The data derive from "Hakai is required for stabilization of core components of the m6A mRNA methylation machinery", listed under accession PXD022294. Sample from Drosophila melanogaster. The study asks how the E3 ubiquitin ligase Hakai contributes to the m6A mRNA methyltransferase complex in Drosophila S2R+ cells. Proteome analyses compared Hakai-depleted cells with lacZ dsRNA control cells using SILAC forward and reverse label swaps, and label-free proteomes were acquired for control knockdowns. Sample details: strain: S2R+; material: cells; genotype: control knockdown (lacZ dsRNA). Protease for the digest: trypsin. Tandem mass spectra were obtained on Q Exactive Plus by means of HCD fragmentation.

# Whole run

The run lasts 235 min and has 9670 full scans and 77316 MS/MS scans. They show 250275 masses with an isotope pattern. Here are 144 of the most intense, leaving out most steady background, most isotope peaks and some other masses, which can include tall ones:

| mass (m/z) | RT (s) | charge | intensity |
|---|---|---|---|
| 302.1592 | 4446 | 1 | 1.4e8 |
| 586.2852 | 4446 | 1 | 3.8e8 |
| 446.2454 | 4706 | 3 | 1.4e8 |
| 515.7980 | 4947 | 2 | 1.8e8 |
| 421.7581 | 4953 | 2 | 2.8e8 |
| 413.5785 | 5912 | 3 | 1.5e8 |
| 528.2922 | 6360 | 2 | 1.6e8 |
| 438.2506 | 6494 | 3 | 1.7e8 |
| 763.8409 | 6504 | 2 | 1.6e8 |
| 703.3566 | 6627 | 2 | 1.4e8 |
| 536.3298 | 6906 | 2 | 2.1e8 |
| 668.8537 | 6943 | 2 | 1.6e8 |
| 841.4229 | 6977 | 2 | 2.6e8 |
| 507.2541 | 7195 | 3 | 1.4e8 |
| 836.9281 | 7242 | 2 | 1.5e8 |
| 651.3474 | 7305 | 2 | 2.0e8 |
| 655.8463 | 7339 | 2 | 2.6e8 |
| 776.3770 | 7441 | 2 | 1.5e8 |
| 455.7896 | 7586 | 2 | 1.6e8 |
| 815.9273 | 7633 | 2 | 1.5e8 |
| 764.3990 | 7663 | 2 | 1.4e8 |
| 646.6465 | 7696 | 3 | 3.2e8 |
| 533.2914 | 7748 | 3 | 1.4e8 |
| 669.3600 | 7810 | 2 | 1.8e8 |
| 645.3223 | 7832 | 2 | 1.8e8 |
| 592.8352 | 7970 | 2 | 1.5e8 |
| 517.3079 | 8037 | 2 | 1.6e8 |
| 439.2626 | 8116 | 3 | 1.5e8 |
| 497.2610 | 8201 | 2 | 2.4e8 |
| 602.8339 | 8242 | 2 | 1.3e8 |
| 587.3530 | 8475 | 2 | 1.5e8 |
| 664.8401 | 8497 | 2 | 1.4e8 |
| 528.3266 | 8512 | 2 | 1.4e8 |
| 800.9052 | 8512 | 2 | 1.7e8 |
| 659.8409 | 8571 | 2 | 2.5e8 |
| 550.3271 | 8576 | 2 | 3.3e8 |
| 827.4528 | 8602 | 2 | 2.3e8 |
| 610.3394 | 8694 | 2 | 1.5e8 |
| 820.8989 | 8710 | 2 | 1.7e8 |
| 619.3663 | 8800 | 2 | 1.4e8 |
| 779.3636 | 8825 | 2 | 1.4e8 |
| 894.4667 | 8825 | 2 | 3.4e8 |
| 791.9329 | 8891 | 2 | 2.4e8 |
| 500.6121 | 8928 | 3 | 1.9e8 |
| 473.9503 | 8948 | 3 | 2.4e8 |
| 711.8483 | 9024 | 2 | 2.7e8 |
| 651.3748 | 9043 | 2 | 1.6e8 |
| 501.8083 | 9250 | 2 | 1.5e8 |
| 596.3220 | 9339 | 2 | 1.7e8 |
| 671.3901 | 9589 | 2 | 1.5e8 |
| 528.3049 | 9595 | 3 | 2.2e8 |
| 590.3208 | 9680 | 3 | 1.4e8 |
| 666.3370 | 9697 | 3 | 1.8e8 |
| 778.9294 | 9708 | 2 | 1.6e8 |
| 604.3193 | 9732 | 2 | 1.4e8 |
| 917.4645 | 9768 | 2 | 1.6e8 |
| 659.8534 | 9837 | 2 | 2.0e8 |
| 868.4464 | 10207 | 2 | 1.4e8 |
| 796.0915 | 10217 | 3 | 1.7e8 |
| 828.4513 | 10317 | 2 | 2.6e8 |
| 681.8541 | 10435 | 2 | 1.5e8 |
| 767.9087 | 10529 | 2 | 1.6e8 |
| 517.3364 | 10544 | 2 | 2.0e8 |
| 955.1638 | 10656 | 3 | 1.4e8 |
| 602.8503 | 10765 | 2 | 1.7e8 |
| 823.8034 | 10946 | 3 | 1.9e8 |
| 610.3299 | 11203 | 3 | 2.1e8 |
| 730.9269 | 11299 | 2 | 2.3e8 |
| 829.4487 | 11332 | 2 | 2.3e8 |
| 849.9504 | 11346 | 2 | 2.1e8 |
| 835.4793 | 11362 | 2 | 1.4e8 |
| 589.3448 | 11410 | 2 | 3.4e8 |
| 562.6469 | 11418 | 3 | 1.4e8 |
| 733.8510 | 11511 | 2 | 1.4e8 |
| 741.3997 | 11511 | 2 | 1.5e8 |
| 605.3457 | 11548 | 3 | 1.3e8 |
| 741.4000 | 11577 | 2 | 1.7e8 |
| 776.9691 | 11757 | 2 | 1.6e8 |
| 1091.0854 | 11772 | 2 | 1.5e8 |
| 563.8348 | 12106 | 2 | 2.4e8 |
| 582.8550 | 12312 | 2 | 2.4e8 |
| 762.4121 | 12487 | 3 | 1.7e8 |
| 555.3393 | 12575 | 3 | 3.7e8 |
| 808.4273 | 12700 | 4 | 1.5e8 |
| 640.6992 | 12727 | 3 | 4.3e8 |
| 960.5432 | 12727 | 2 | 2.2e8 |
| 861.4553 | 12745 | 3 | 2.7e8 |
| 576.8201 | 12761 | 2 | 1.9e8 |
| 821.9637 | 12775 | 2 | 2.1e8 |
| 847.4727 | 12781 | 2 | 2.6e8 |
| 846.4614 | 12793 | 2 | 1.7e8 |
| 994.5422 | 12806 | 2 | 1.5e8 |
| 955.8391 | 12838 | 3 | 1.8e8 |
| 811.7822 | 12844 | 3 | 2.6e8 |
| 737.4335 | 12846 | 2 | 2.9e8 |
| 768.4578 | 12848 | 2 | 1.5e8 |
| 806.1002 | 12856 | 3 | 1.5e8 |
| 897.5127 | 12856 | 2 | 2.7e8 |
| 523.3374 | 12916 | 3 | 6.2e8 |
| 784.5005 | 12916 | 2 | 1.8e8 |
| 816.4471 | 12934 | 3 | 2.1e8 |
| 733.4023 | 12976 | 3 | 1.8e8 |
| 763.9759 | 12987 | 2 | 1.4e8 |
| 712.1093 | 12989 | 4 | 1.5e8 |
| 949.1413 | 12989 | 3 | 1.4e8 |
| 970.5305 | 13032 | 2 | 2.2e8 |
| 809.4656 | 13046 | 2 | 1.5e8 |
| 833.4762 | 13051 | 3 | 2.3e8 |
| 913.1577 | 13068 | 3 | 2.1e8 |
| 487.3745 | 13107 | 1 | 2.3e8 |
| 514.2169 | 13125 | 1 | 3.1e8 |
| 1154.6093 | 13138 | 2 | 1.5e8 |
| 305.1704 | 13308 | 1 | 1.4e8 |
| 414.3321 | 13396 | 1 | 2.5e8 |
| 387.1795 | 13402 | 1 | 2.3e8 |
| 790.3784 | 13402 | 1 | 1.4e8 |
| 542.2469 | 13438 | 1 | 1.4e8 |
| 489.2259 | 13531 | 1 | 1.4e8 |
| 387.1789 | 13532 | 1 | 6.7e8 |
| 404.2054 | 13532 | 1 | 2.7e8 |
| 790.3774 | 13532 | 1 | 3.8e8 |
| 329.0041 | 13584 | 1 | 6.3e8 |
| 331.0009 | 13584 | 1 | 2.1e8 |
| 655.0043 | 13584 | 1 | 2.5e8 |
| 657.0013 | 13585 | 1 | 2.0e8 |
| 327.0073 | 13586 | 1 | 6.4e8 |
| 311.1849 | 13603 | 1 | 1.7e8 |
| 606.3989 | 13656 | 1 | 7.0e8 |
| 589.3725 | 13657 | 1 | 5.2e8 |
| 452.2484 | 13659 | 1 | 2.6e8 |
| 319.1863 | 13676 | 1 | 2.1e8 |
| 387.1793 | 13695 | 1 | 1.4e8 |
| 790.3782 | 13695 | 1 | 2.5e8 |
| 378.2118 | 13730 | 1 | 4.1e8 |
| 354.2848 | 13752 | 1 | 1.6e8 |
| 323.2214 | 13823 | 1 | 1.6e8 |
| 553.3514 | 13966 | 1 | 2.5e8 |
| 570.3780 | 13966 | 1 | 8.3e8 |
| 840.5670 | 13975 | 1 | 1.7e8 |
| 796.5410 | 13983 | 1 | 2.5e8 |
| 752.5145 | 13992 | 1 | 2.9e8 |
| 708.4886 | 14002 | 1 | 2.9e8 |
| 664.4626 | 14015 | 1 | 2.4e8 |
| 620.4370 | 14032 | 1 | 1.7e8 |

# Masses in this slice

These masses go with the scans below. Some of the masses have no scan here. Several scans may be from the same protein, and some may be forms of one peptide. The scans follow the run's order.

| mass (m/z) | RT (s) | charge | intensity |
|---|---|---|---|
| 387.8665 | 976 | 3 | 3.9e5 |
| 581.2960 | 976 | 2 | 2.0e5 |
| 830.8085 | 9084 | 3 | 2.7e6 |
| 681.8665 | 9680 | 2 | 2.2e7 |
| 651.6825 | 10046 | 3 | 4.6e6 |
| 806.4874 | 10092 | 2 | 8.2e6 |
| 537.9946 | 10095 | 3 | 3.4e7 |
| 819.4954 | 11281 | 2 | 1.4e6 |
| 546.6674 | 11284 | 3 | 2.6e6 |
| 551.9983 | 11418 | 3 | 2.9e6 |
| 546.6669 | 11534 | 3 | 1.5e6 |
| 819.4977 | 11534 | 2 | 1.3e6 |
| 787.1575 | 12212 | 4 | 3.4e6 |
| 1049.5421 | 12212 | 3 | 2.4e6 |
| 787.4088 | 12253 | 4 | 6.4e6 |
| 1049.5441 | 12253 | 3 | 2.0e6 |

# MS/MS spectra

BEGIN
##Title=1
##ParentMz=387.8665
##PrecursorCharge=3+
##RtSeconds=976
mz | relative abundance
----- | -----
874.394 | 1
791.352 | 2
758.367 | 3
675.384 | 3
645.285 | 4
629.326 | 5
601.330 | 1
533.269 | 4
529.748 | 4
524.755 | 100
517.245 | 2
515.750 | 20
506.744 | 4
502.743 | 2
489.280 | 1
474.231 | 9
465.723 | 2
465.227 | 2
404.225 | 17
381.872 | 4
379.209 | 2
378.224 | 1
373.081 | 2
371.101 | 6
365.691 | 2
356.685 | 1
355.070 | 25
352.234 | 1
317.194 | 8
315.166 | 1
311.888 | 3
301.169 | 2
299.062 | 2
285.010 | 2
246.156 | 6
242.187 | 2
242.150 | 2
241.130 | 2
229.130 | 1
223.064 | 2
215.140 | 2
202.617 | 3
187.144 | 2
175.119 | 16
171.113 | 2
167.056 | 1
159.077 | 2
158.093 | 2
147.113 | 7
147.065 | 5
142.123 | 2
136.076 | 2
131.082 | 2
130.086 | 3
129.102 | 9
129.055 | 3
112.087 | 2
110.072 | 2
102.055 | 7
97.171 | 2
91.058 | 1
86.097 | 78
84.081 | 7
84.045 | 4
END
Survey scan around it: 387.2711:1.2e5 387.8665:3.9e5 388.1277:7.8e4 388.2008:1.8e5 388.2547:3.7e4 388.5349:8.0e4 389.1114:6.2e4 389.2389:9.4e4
Peaks accounted for: [(175.119, "y1 +R"), (246.156, "y2 +A"), (317.194, "y3 +A"), (404.225, "y4 +S"), (202.617, "y4^2+"), (533.269, "y5 +E"), (791.352, "y7 +EE"), (474.231, "y8^2+ +R"), (524.755, "y9^2+ +T"), (215.140, "b2 +IT"), (629.326, "b5 +REE"), (315.166, "b5^2+"), (758.367, "b6 +E"), (158.093, "y1-NH3"), (229.130, "y2-NH3"), (645.285, "y6-NH3"), (465.227, "y8-H2O^2+"), (465.723, "y8-NH3^2+"), (515.750, "y9-H2O^2+"), (187.144, "a2"), (601.330, "a5"), (131.082, "int(SA-CO)"), (159.077, "int(SA)"), (84.045, "imm. E-H2O"), (86.097, "imm. L/I"), (102.055, "imm. E"), (112.087, "imm. R-NH3")]
Interpretation: ITREEESAAR
Probability: 0.99
Protein: Coatomer subunit gamma (gammaCOP, Q8I0G5)

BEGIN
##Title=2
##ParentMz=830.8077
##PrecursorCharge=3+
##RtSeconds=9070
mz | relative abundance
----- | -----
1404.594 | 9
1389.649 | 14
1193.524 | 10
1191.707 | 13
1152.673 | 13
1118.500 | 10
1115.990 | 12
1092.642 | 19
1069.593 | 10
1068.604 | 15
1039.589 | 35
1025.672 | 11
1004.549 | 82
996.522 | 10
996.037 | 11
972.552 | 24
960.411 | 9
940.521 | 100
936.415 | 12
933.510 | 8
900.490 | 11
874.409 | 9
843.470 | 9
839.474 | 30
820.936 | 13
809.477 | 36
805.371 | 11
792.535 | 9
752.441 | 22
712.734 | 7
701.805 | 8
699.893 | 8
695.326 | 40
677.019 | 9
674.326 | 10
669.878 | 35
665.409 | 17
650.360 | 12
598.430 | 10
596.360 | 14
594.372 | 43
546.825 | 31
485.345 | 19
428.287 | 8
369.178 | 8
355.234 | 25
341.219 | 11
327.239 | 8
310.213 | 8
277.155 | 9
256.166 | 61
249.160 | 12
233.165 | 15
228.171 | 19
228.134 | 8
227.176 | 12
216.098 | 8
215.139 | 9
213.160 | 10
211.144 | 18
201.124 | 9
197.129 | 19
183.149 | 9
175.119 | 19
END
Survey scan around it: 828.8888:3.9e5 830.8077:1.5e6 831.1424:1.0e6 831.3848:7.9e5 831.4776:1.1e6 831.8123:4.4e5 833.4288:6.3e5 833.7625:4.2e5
Peaks accounted for: [(341.219, "y3 +PPK"), (249.160, "y4^2+ +R"), (594.372, "y5 +P"), (665.409, "y6 +A"), (752.441, "y7 +S"), (839.474, "y8 +S"), (940.521, "y9 +T"), (1039.589, "y10 +V"), (1152.673, "y11 +L"), (650.360, "y12^2+ +M[+15.9949]"), (699.893, "y13^2+ +V"), (1004.549, "y19^2+"), (1068.604, "y20^2+ +K"), (256.166, "b3 +AAI"), (355.234, "b4 +V"), (792.535, "b8"), (1092.642, "b11 +AND"), (546.825, "b11^2+"), (1191.707, "b12 +V"), (596.360, "b12^2+"), (669.878, "b13^2+ +M[+15.9949]"), (972.552, "y19-CH4SO^2+"), (996.037, "y19-NH3^2+"), (233.165, "b5-H2O^2+"), (228.171, "a3"), (327.239, "a4"), (809.477, "parent-CH4SO^3+"), (197.129, "int(PV)"), (201.124, "int(VT)"), (213.160, "int(IV)"), (310.213, "int(PVI)")]
Interpretation: AAIVKPVIANDVM[+15.9949]LVTSSAPRPPK
Probability: 0.99
Protein: Coatomer subunit gamma (gammaCOP, Q8I0G5)

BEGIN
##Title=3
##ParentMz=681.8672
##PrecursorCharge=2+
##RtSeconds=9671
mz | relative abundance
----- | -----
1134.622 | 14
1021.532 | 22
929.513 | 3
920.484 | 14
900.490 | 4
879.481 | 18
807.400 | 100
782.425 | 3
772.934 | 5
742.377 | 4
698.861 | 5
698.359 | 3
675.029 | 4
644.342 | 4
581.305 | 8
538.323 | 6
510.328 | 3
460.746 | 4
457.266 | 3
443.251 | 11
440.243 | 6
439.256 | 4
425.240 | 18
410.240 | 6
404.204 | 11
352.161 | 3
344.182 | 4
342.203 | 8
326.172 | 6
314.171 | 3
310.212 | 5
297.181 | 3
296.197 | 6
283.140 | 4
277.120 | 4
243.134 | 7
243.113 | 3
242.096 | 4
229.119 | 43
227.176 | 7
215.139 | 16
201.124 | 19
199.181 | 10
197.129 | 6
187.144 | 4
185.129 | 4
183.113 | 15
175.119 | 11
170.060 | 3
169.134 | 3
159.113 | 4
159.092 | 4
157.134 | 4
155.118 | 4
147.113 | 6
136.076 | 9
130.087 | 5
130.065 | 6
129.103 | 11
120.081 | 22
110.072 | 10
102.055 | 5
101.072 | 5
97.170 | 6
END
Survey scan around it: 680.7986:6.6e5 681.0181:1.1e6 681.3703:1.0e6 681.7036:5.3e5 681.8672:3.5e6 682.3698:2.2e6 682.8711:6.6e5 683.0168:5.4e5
Peaks accounted for: [(175.119, "y1 +R"), (581.305, "y5"), (807.400, "y7 +PE"), (404.204, "y7^2+"), (920.484, "y8 +L"), (460.746, "y8^2+"), (1021.532, "y9 +T"), (1134.622, "y10 +L"), (229.119, "b2 +VE"), (342.203, "b3 +L"), (443.251, "b4 +T"), (782.425, "b7 +LPE"), (425.240, "b4-H2O"), (538.323, "b5-H2O"), (201.124, "a2"), (187.144, "int(LT-CO)"), (197.129, "int(LT-H2O)"), (215.139, "int(LT)"), (243.134, "int(EL)"), (326.172, "int(ELT-H2O)"), (344.182, "int(ELT)"), (457.266, "int(ELTL)"), (102.055, "imm. E"), (120.081, "imm. F")]
Interpretation: VELTLPEGFTTR
Probability: 0.99
Protein: Coatomer subunit gamma (gammaCOP, Q8I0G5)

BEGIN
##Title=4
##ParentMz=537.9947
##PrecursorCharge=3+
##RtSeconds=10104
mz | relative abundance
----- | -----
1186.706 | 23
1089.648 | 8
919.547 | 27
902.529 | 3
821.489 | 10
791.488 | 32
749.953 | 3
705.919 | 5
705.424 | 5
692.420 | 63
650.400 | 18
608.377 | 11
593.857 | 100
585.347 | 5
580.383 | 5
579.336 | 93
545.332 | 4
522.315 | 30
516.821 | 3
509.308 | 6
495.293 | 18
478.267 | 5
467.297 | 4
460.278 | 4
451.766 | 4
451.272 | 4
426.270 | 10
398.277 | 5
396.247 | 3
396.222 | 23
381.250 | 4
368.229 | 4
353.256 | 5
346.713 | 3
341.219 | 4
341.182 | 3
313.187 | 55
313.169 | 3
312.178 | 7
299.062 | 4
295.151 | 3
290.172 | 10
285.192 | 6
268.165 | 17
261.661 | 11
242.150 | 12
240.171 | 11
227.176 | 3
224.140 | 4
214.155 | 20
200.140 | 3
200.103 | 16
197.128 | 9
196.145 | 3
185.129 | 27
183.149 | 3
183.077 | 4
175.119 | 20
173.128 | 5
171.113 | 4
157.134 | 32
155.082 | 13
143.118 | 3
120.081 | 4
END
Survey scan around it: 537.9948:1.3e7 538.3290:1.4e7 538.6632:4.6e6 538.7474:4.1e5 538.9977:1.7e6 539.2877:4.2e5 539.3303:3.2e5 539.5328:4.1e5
Peaks accounted for: [(175.119, "y1 +R"), (312.178, "y2 +H"), (522.315, "y4 +PI"), (261.661, "y4^2+"), (579.336, "y5 +G"), (290.172, "y5^2+"), (692.420, "y6 +L"), (346.713, "y6^2+"), (791.488, "y7 +V"), (396.247, "y7^2+"), (919.547, "y8 +Q"), (460.278, "y8^2+"), (516.821, "y9^2+ +I"), (1089.648, "y10 +G"), (545.332, "y10^2+"), (1186.706, "y11 +P"), (593.857, "y11^2+"), (650.400, "y12^2+ +L"), (749.953, "y14^2+ +AQ"), (185.129, "b2 +LA"), (313.187, "b3 +Q"), (426.270, "b4 +L"), (821.489, "b8"), (295.151, "y2-NH3"), (451.766, "y8-NH3^2+"), (585.347, "y11-NH3^2+"), (705.919, "y13-NH3^2+"), (157.134, "a2"), (285.192, "a3"), (398.277, "a4"), (143.118, "int(GI-CO)"), (155.082, "int(PG)"), (171.113, "int(GI)"), (200.103, "int(AQ)"), (214.155, "int(QL-CO)"), (242.150, "int(QL)"), (268.165, "int(LPG)"), (341.219, "int(IQV)"), (381.250, "int(LPGI)"), (396.222, "int(QLPG)"), (495.293, "int(PGIQV)"), (608.377, "int(PGIQVL)")]
Interpretation: LAQLPGIQVLGPIHR
Probability: 0.99
Protein: Coatomer subunit gamma (gammaCOP, Q8I0G5)

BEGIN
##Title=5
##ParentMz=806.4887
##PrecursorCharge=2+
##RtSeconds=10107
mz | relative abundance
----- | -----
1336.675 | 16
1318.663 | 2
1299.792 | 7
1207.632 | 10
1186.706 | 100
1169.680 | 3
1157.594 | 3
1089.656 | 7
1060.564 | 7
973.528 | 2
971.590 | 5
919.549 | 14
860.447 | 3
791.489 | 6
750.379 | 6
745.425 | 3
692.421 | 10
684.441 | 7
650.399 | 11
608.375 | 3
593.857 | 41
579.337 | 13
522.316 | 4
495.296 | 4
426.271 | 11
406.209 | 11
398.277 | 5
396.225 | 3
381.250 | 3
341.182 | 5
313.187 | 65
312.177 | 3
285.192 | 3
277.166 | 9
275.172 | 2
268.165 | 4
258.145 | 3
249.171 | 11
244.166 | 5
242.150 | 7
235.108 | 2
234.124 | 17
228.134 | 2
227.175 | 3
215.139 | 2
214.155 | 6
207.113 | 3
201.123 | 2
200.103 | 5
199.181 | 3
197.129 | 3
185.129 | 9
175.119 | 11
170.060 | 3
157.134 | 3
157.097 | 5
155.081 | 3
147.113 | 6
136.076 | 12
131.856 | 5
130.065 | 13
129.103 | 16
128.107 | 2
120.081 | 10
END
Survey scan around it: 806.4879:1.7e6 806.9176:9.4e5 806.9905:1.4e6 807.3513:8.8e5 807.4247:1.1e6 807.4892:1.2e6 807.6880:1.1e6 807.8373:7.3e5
Same neutral mass as scan 4, at another charge and at about the same time. Shared peaks include scan 4's y5, y6, y7, y8, y10, y11, y11^2+ and y12^2+.
Peaks accounted for: [(175.119, "y1 +R"), (312.177, "y2 +H"), (522.316, "y4 +PI"), (579.337, "y5 +G"), (692.421, "y6 +L"), (791.489, "y7 +V"), (919.549, "y8 +Q"), (1089.656, "y10 +GI"), (1186.706, "y11 +P"), (593.857, "y11^2+"), (1299.792, "y12 +L"), (650.399, "y12^2+"), (185.129, "b2 +LA"), (313.187, "b3 +Q"), (426.271, "b4 +L"), (1169.680, "y11-NH3"), (157.134, "a2"), (285.192, "a3"), (398.277, "a4"), (155.081, "int(PG)"), (200.103, "int(AQ)"), (214.155, "int(QL-CO)"), (228.134, "int(QV)"), (242.150, "int(QL)"), (268.165, "int(LPG)"), (381.250, "int(LPGI)"), (396.225, "int(QLPG)"), (495.296, "int(PGIQV)"), (608.375, "int(PGIQVL)")]
Interpretation: LAQLPGIQVLGPIHR
Probability: 0.99
Protein: Coatomer subunit gamma (gammaCOP, Q8I0G5)

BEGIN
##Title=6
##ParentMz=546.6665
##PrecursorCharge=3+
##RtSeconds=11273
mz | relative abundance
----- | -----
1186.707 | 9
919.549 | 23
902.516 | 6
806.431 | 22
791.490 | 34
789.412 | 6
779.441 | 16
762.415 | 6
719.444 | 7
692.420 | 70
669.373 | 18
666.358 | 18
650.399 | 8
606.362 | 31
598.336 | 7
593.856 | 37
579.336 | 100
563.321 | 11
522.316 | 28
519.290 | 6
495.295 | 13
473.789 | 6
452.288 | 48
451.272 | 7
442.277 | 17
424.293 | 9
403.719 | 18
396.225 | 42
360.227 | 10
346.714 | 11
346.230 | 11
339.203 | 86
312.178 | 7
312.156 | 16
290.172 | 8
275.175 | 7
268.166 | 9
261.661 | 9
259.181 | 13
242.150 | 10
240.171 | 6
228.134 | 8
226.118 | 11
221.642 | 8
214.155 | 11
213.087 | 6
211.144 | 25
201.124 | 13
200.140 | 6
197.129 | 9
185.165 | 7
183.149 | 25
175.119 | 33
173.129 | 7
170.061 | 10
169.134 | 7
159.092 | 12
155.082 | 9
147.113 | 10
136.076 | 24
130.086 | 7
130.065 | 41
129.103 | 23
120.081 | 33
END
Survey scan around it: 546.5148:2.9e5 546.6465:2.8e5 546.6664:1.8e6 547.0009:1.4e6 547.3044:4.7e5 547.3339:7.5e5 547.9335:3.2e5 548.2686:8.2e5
Relative to scan 5, this peptide measures about 26.01 Da heavier. Shared peaks include scan 5's y4, y5, y6, y7, y8, y11, y11^2+ and y12^2+. Shifted by that mass: that scan's b2 to 211.144, b3 to 339.203, b4 to 452.288.
Peaks accounted for: [(175.119, "y1 +R"), (312.178, "y2 +H"), (522.316, "y4 +PI"), (261.661, "y4^2+"), (579.336, "y5 +G"), (290.172, "y5^2+"), (692.420, "y6 +L"), (346.714, "y6^2+"), (791.490, "y7 +V"), (919.549, "y8 +Q"), (1186.707, "y11 +PGI"), (593.856, "y11^2+"), (650.399, "y12^2+ +L"), (211.144, "b2 +[+26.0157]-LA"), (339.203, "b3 +Q"), (452.288, "b4 +L"), (606.362, "b6 +PG"), (719.444, "b7 +I"), (902.516, "y8-NH3"), (183.149, "a2"), (424.293, "a4"), (155.082, "int(PG)"), (200.140, "int(QV-CO)"), (214.155, "int(QL-CO)"), (228.134, "int(QV)"), (242.150, "int(QL)"), (268.166, "int(LPG)"), (396.225, "int(QLPG)"), (495.295, "int(PGIQV)")]
Interpretation: [+26.0157]-LAQLPGIQVLGPIHR
Probability: 0.90
Protein: Coatomer subunit gamma (gammaCOP, Q8I0G5)

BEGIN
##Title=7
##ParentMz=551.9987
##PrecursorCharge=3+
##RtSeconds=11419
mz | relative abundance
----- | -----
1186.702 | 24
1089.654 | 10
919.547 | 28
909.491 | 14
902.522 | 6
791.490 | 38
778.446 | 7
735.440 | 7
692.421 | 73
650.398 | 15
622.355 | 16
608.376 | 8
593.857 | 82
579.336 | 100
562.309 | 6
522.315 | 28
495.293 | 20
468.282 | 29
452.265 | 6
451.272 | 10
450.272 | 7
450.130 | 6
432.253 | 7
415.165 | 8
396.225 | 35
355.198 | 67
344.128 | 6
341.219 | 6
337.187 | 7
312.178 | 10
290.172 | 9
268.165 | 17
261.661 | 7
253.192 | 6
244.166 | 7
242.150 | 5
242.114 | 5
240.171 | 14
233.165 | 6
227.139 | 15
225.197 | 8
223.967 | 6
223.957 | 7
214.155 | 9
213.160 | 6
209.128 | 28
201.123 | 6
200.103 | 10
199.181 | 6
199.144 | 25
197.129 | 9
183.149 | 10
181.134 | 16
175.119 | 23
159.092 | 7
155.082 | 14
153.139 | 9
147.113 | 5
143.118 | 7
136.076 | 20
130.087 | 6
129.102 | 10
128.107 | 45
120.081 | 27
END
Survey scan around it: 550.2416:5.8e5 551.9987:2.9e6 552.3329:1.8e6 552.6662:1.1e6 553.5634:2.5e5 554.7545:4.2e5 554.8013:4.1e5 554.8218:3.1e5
Compared with scan 5, the neutral mass is about 42.01 Da heavier. Shared peaks include scan 5's y5, y6, y7, y8, y10, y11, y11^2+ and y12^2+. Moved by the same mass: scan 5's b2 to 227.139, b3 to 355.198, b4 to 468.282.
Peaks accounted for: [(175.119, "y1 +R"), (312.178, "y2 +H"), (522.315, "y4 +PI"), (261.661, "y4^2+"), (579.336, "y5 +G"), (290.172, "y5^2+"), (692.421, "y6 +L"), (791.490, "y7 +V"), (919.547, "y8 +Q"), (1089.654, "y10 +GI"), (1186.702, "y11 +P"), (593.857, "y11^2+"), (650.398, "y12^2+ +L"), (227.139, "b2 +[+42.0106]-LA"), (355.198, "b3 +Q"), (468.282, "b4 +L"), (622.355, "b6 +PG"), (735.440, "b7 +I"), (562.309, "y5-NH3"), (902.522, "y8-NH3"), (209.128, "b2-H2O"), (337.187, "b3-H2O"), (450.272, "b4-H2O"), (128.107, "a1"), (199.144, "a2"), (155.082, "int(PG)"), (200.103, "int(AQ)"), (213.160, "int(VL)"), (214.155, "int(QL-CO)"), (242.150, "int(QL)"), (268.165, "int(LPG)"), (341.219, "int(IQV)"), (396.225, "int(QLPG)"), (495.293, "int(PGIQV)"), (608.376, "int(PGIQVL)")]
Interpretation: [+42.0106]-LAQLPGIQVLGPIHR
Probability: 0.75
Protein: Coatomer subunit gamma (gammaCOP, Q8I0G5), if the peptide is right

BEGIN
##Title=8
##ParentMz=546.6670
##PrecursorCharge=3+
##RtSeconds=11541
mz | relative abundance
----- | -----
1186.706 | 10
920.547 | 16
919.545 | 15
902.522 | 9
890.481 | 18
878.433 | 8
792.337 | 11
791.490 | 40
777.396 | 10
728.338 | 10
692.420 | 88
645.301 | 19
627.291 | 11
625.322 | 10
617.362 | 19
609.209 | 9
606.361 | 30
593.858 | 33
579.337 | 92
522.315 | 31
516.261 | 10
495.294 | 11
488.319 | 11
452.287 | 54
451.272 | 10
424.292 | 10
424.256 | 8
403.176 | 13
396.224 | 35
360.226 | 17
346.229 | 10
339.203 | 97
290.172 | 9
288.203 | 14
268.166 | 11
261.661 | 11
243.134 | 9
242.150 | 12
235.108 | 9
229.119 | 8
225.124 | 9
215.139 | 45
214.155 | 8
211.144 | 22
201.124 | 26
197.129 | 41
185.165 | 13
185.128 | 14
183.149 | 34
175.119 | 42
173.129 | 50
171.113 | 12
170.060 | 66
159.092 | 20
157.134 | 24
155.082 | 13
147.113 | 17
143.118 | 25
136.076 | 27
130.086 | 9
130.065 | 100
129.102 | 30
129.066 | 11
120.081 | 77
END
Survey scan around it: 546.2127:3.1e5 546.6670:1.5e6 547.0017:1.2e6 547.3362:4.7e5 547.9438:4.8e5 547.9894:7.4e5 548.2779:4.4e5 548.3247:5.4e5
The same precursor as scan 6, but 4 min later. Shared peaks include that scan's y4^2+, y5, y5^2+, y6, y7, y8, y11 and y11^2+.
Peaks accounted for: [(175.119, "y1 +R"), (522.315, "y4 +PIH"), (261.661, "y4^2+"), (579.337, "y5 +G"), (290.172, "y5^2+"), (692.420, "y6 +L"), (791.490, "y7 +V"), (919.545, "y8 +Q"), (1186.706, "y11 +PGI"), (593.858, "y11^2+"), (211.144, "b2 +[+26.0157]-LA"), (339.203, "b3 +Q"), (452.287, "b4 +L"), (606.361, "b6 +PG"), (902.522, "y8-NH3"), (183.149, "a2"), (424.292, "a4"), (268.166, "int(LPG)"), (396.224, "int(QLPG)"), (495.294, "int(PGIQV)"), (920.547, "y8 M+1")]
Interpretation: [+26.0157]-LAQLPGIQVLGPIHR
Probability: 0.85
Protein: Coatomer subunit gamma (gammaCOP, Q8I0G5)

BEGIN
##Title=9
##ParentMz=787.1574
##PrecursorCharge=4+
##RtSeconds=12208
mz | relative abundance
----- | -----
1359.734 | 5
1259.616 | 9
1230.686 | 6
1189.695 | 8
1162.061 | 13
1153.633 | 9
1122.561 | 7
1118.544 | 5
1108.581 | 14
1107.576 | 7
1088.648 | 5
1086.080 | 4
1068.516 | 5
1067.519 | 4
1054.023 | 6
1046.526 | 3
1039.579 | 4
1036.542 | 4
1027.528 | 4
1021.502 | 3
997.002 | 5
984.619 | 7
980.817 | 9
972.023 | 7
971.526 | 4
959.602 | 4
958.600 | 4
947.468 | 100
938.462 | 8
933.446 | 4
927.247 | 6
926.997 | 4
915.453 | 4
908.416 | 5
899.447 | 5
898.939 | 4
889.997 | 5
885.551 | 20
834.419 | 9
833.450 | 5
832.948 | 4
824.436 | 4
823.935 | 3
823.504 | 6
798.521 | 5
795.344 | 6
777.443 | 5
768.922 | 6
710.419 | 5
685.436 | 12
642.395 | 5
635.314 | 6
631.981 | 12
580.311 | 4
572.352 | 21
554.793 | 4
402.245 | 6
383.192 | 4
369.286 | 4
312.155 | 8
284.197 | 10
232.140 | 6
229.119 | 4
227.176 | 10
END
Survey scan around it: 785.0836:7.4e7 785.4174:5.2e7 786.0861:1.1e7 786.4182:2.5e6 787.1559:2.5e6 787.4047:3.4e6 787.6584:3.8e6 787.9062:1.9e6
Peaks accounted for: [(795.344, "y6"), (1122.561, "y9 +TLL"), (1259.616, "y10 +H"), (834.419, "y14^2+"), (898.939, "y15^2+ +E"), (947.468, "y16^2+ +P"), (631.981, "y16^3+"), (997.002, "y17^2+ +V"), (1054.023, "y18^2+ +N"), (1118.544, "y19^2+ +E"), (1162.061, "y20^2+ +S"), (227.176, "b2 +IL"), (284.197, "b3 +G"), (710.419, "b8"), (823.504, "b9 +L"), (1039.579, "b11 +SE"), (938.462, "y16-H2O^2+"), (383.192, "int(VPEG)"), (635.314, "int(PEGTHL)"), (899.447, "y15^2+ M+1")]
Interpretation: ILGLGAANLSENVPEGTHLHTLLC[+125.0477]SGTFR
Probability: 0.99
Protein: Coatomer subunit gamma (gammaCOP, Q8I0G5)

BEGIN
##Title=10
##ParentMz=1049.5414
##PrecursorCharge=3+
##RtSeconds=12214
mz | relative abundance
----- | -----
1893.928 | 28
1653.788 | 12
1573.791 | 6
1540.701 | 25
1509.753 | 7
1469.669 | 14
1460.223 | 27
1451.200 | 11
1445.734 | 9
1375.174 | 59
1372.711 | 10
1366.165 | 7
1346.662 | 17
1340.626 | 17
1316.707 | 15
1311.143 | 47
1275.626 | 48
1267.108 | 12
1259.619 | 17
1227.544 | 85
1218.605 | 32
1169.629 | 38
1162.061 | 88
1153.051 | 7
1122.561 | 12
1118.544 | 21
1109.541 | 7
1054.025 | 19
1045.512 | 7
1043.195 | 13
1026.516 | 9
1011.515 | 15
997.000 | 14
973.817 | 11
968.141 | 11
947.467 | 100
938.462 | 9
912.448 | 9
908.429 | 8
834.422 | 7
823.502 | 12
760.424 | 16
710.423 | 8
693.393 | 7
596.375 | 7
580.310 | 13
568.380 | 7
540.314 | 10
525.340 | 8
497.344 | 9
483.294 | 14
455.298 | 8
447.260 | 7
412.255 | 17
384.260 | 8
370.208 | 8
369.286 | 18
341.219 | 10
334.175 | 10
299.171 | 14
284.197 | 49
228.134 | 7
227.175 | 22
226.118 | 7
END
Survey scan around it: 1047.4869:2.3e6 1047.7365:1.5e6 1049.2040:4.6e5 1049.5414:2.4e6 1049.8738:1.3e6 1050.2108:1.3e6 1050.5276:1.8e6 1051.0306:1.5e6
Peaks accounted for: [(908.429, "y7"), (1122.561, "y9 +TL"), (1259.619, "y10 +H"), (1372.711, "y11 +L"), (1509.753, "y12 +H"), (834.422, "y14^2+ +GT"), (1893.928, "y16 +PE"), (947.467, "y16^2+"), (997.000, "y17^2+ +V"), (1054.025, "y18^2+ +N"), (1118.544, "y19^2+ +E"), (1162.061, "y20^2+ +S"), (1218.605, "y21^2+ +L"), (1275.626, "y22^2+ +N"), (1311.143, "y23^2+ +A"), (1346.662, "y24^2+ +A"), (1375.174, "y25^2+ +G"), (1460.223, "y27^2+ +GL"), (973.817, "y27^3+"), (1011.515, "y28^3+ +L"), (227.175, "b2 +IL"), (284.197, "b3 +G"), (525.340, "b6 +LGA"), (596.375, "b7 +A"), (710.423, "b8 +N"), (823.502, "b9 +L"), (938.462, "y16-H2O^2+"), (1045.512, "y18-NH3^2+"), (1109.541, "y19-H2O^2+"), (1153.051, "y20-H2O^2+"), (1267.108, "y22-NH3^2+"), (1366.165, "y25-H2O^2+"), (693.393, "b8-NH3"), (497.344, "a6"), (568.380, "a7"), (1043.195, "parent-H2O^3+"), (228.134, "int(NL)"), (299.171, "int(ANL)"), (341.219, "int(LGLG)"), (370.208, "int(AANL)")]
Interpretation: ILGLGAANLSENVPEGTHLHTLLC[+125.0477]SGTFR at M+1
Probability: 0.99
Protein: Coatomer subunit gamma (gammaCOP, Q8I0G5)

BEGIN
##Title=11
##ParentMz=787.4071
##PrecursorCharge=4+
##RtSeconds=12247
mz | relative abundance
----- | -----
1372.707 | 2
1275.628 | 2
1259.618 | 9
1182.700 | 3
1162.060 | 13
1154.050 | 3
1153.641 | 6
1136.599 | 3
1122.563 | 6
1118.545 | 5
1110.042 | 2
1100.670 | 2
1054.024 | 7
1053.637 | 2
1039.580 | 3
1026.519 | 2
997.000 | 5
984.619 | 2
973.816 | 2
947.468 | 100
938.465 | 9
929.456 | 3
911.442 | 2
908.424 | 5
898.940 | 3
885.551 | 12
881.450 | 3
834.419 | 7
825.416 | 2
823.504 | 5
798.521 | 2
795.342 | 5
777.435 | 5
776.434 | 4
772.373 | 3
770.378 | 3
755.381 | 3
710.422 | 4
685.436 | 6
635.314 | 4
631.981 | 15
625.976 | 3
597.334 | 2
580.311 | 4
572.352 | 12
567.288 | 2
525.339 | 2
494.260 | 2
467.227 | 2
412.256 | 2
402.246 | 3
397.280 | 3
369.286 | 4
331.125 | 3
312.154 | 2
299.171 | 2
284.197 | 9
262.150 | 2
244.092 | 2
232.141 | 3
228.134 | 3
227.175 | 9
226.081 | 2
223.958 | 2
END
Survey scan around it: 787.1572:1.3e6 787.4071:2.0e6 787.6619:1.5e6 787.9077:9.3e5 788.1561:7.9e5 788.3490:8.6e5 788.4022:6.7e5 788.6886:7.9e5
Peaks accounted for: [(567.288, "y5"), (795.342, "y6 +C[+125.0477]"), (908.424, "y7 +L"), (1122.563, "y9 +TL"), (1259.618, "y10 +H"), (1372.707, "y11 +L"), (755.381, "y12^2+ +H"), (834.419, "y14^2+ +GT"), (898.940, "y15^2+ +E"), (947.468, "y16^2+ +P"), (631.981, "y16^3+"), (997.000, "y17^2+ +V"), (1054.024, "y18^2+ +N"), (1118.545, "y19^2+ +E"), (1162.060, "y20^2+ +S"), (1275.628, "y22^2+ +NL"), (973.816, "y27^3+"), (227.175, "b2 +IL"), (284.197, "b3 +G"), (397.280, "b4 +L"), (525.339, "b6 +GA"), (710.422, "b8 +AN"), (823.504, "b9 +L"), (1039.580, "b11 +SE"), (825.416, "y14-H2O^2+"), (938.465, "y16-H2O^2+"), (1110.042, "y19-NH3^2+"), (1136.599, "b12-NH3"), (369.286, "a4"), (226.081, "int(EN-H2O)"), (228.134, "int(NL)"), (244.092, "int(EN)"), (299.171, "int(ANL)"), (331.125, "int(SEN)"), (635.314, "int(PEGTHL)")]
Interpretation: ILGLGAANLSENVPEGTHLHTLLC[+125.0477]SGTFR at M+1
Probability: 0.99
Protein: Coatomer subunit gamma (gammaCOP, Q8I0G5)

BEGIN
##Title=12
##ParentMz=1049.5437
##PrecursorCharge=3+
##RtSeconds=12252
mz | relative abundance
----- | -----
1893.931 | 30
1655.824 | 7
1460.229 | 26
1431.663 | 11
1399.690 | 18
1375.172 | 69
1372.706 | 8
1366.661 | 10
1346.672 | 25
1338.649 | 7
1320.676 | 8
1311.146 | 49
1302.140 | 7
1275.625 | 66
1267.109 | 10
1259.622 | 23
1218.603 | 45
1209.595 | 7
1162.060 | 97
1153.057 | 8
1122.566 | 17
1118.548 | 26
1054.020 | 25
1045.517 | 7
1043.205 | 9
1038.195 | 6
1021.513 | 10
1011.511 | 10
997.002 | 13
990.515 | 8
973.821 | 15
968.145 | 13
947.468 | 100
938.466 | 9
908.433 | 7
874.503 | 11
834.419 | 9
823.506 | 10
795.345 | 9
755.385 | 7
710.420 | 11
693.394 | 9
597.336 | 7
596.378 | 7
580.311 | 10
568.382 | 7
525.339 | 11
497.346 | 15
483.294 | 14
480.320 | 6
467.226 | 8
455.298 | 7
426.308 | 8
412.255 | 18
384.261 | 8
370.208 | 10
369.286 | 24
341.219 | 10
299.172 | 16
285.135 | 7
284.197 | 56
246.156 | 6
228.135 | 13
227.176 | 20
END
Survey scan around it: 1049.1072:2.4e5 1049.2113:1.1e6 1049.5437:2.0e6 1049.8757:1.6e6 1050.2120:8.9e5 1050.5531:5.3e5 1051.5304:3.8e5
Peaks accounted for: [(795.345, "y6"), (908.433, "y7 +L"), (1021.513, "y8 +L"), (1122.566, "y9 +T"), (1259.622, "y10 +H"), (1372.706, "y11 +L"), (755.385, "y12^2+ +H"), (834.419, "y14^2+ +GT"), (1893.931, "y16 +PE"), (947.468, "y16^2+"), (997.002, "y17^2+ +V"), (1054.020, "y18^2+ +N"), (1118.548, "y19^2+ +E"), (1162.060, "y20^2+ +S"), (1218.603, "y21^2+ +L"), (1275.625, "y22^2+ +N"), (1311.146, "y23^2+ +A"), (1346.672, "y24^2+ +A"), (1375.172, "y25^2+ +G"), (1460.229, "y27^2+ +GL"), (973.821, "y27^3+"), (1011.511, "y28^3+ +L"), (227.176, "b2 +IL"), (284.197, "b3 +G"), (525.339, "b6 +LGA"), (596.378, "b7 +A"), (710.420, "b8 +N"), (823.506, "b9 +L"), (938.466, "y16-H2O^2+"), (1045.517, "y18-NH3^2+"), (1153.057, "y20-H2O^2+"), (1209.595, "y21-H2O^2+"), (1267.109, "y22-NH3^2+"), (1302.140, "y23-H2O^2+"), (1366.661, "y25-NH3^2+"), (693.394, "b8-NH3"), (497.346, "a6"), (568.382, "a7"), (1043.205, "parent-H2O^3+"), (228.135, "int(NL)"), (299.172, "int(ANL)"), (341.219, "int(LGLG)"), (370.208, "int(AANL)")]
Interpretation: ILGLGAANLSENVPEGTHLHTLLC[+125.0477]SGTFR at M+1
Probability: 0.99
Protein: Coatomer subunit gamma (gammaCOP, Q8I0G5)

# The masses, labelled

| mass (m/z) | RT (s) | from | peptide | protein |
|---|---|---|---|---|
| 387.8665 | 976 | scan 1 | ITREEESAAR | gammaCOP |
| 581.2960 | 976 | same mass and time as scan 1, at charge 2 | ITREEESAAR | gammaCOP |
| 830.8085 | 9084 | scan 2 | AAIVKPVIANDVM[+15.9949]LVTSSAPRPPK | gammaCOP |
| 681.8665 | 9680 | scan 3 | VELTLPEGFTTR | gammaCOP |
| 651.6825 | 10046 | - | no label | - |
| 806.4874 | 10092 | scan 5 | LAQLPGIQVLGPIHR | gammaCOP |
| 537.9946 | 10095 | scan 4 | LAQLPGIQVLGPIHR | gammaCOP |
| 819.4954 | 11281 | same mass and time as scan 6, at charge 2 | [+26.0157]-LAQLPGIQVLGPIHR | gammaCOP |
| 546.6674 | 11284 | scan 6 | [+26.0157]-LAQLPGIQVLGPIHR | gammaCOP |
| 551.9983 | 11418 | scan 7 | [+42.0106]-LAQLPGIQVLGPIHR (uncertain) | gammaCOP, if the peptide is right |
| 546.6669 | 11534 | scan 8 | [+26.0157]-LAQLPGIQVLGPIHR | gammaCOP |
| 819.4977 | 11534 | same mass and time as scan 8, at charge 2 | [+26.0157]-LAQLPGIQVLGPIHR | gammaCOP |
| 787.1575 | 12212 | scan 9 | ILGLGAANLSENVPEGTHLHTLLC[+125.0477]SGTFR | gammaCOP |
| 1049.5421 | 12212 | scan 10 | ILGLGAANLSENVPEGTHLHTLLC[+125.0477]SGTFR at M+1 | gammaCOP |
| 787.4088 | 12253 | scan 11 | ILGLGAANLSENVPEGTHLHTLLC[+125.0477]SGTFR at M+1 | gammaCOP |
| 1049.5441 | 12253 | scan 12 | ILGLGAANLSENVPEGTHLHTLLC[+125.0477]SGTFR at M+1 | gammaCOP |

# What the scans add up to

- Scans 1, 2, 3, 4, 5, 6, 8, 9, 10, 11 and 12: 5 peptides of Coatomer subunit gamma (gammaCOP, Q8I0G5). These scans cover residues 591-639, 686-697 and 816-844 of its 883 residues. Scan 7 may belong here too.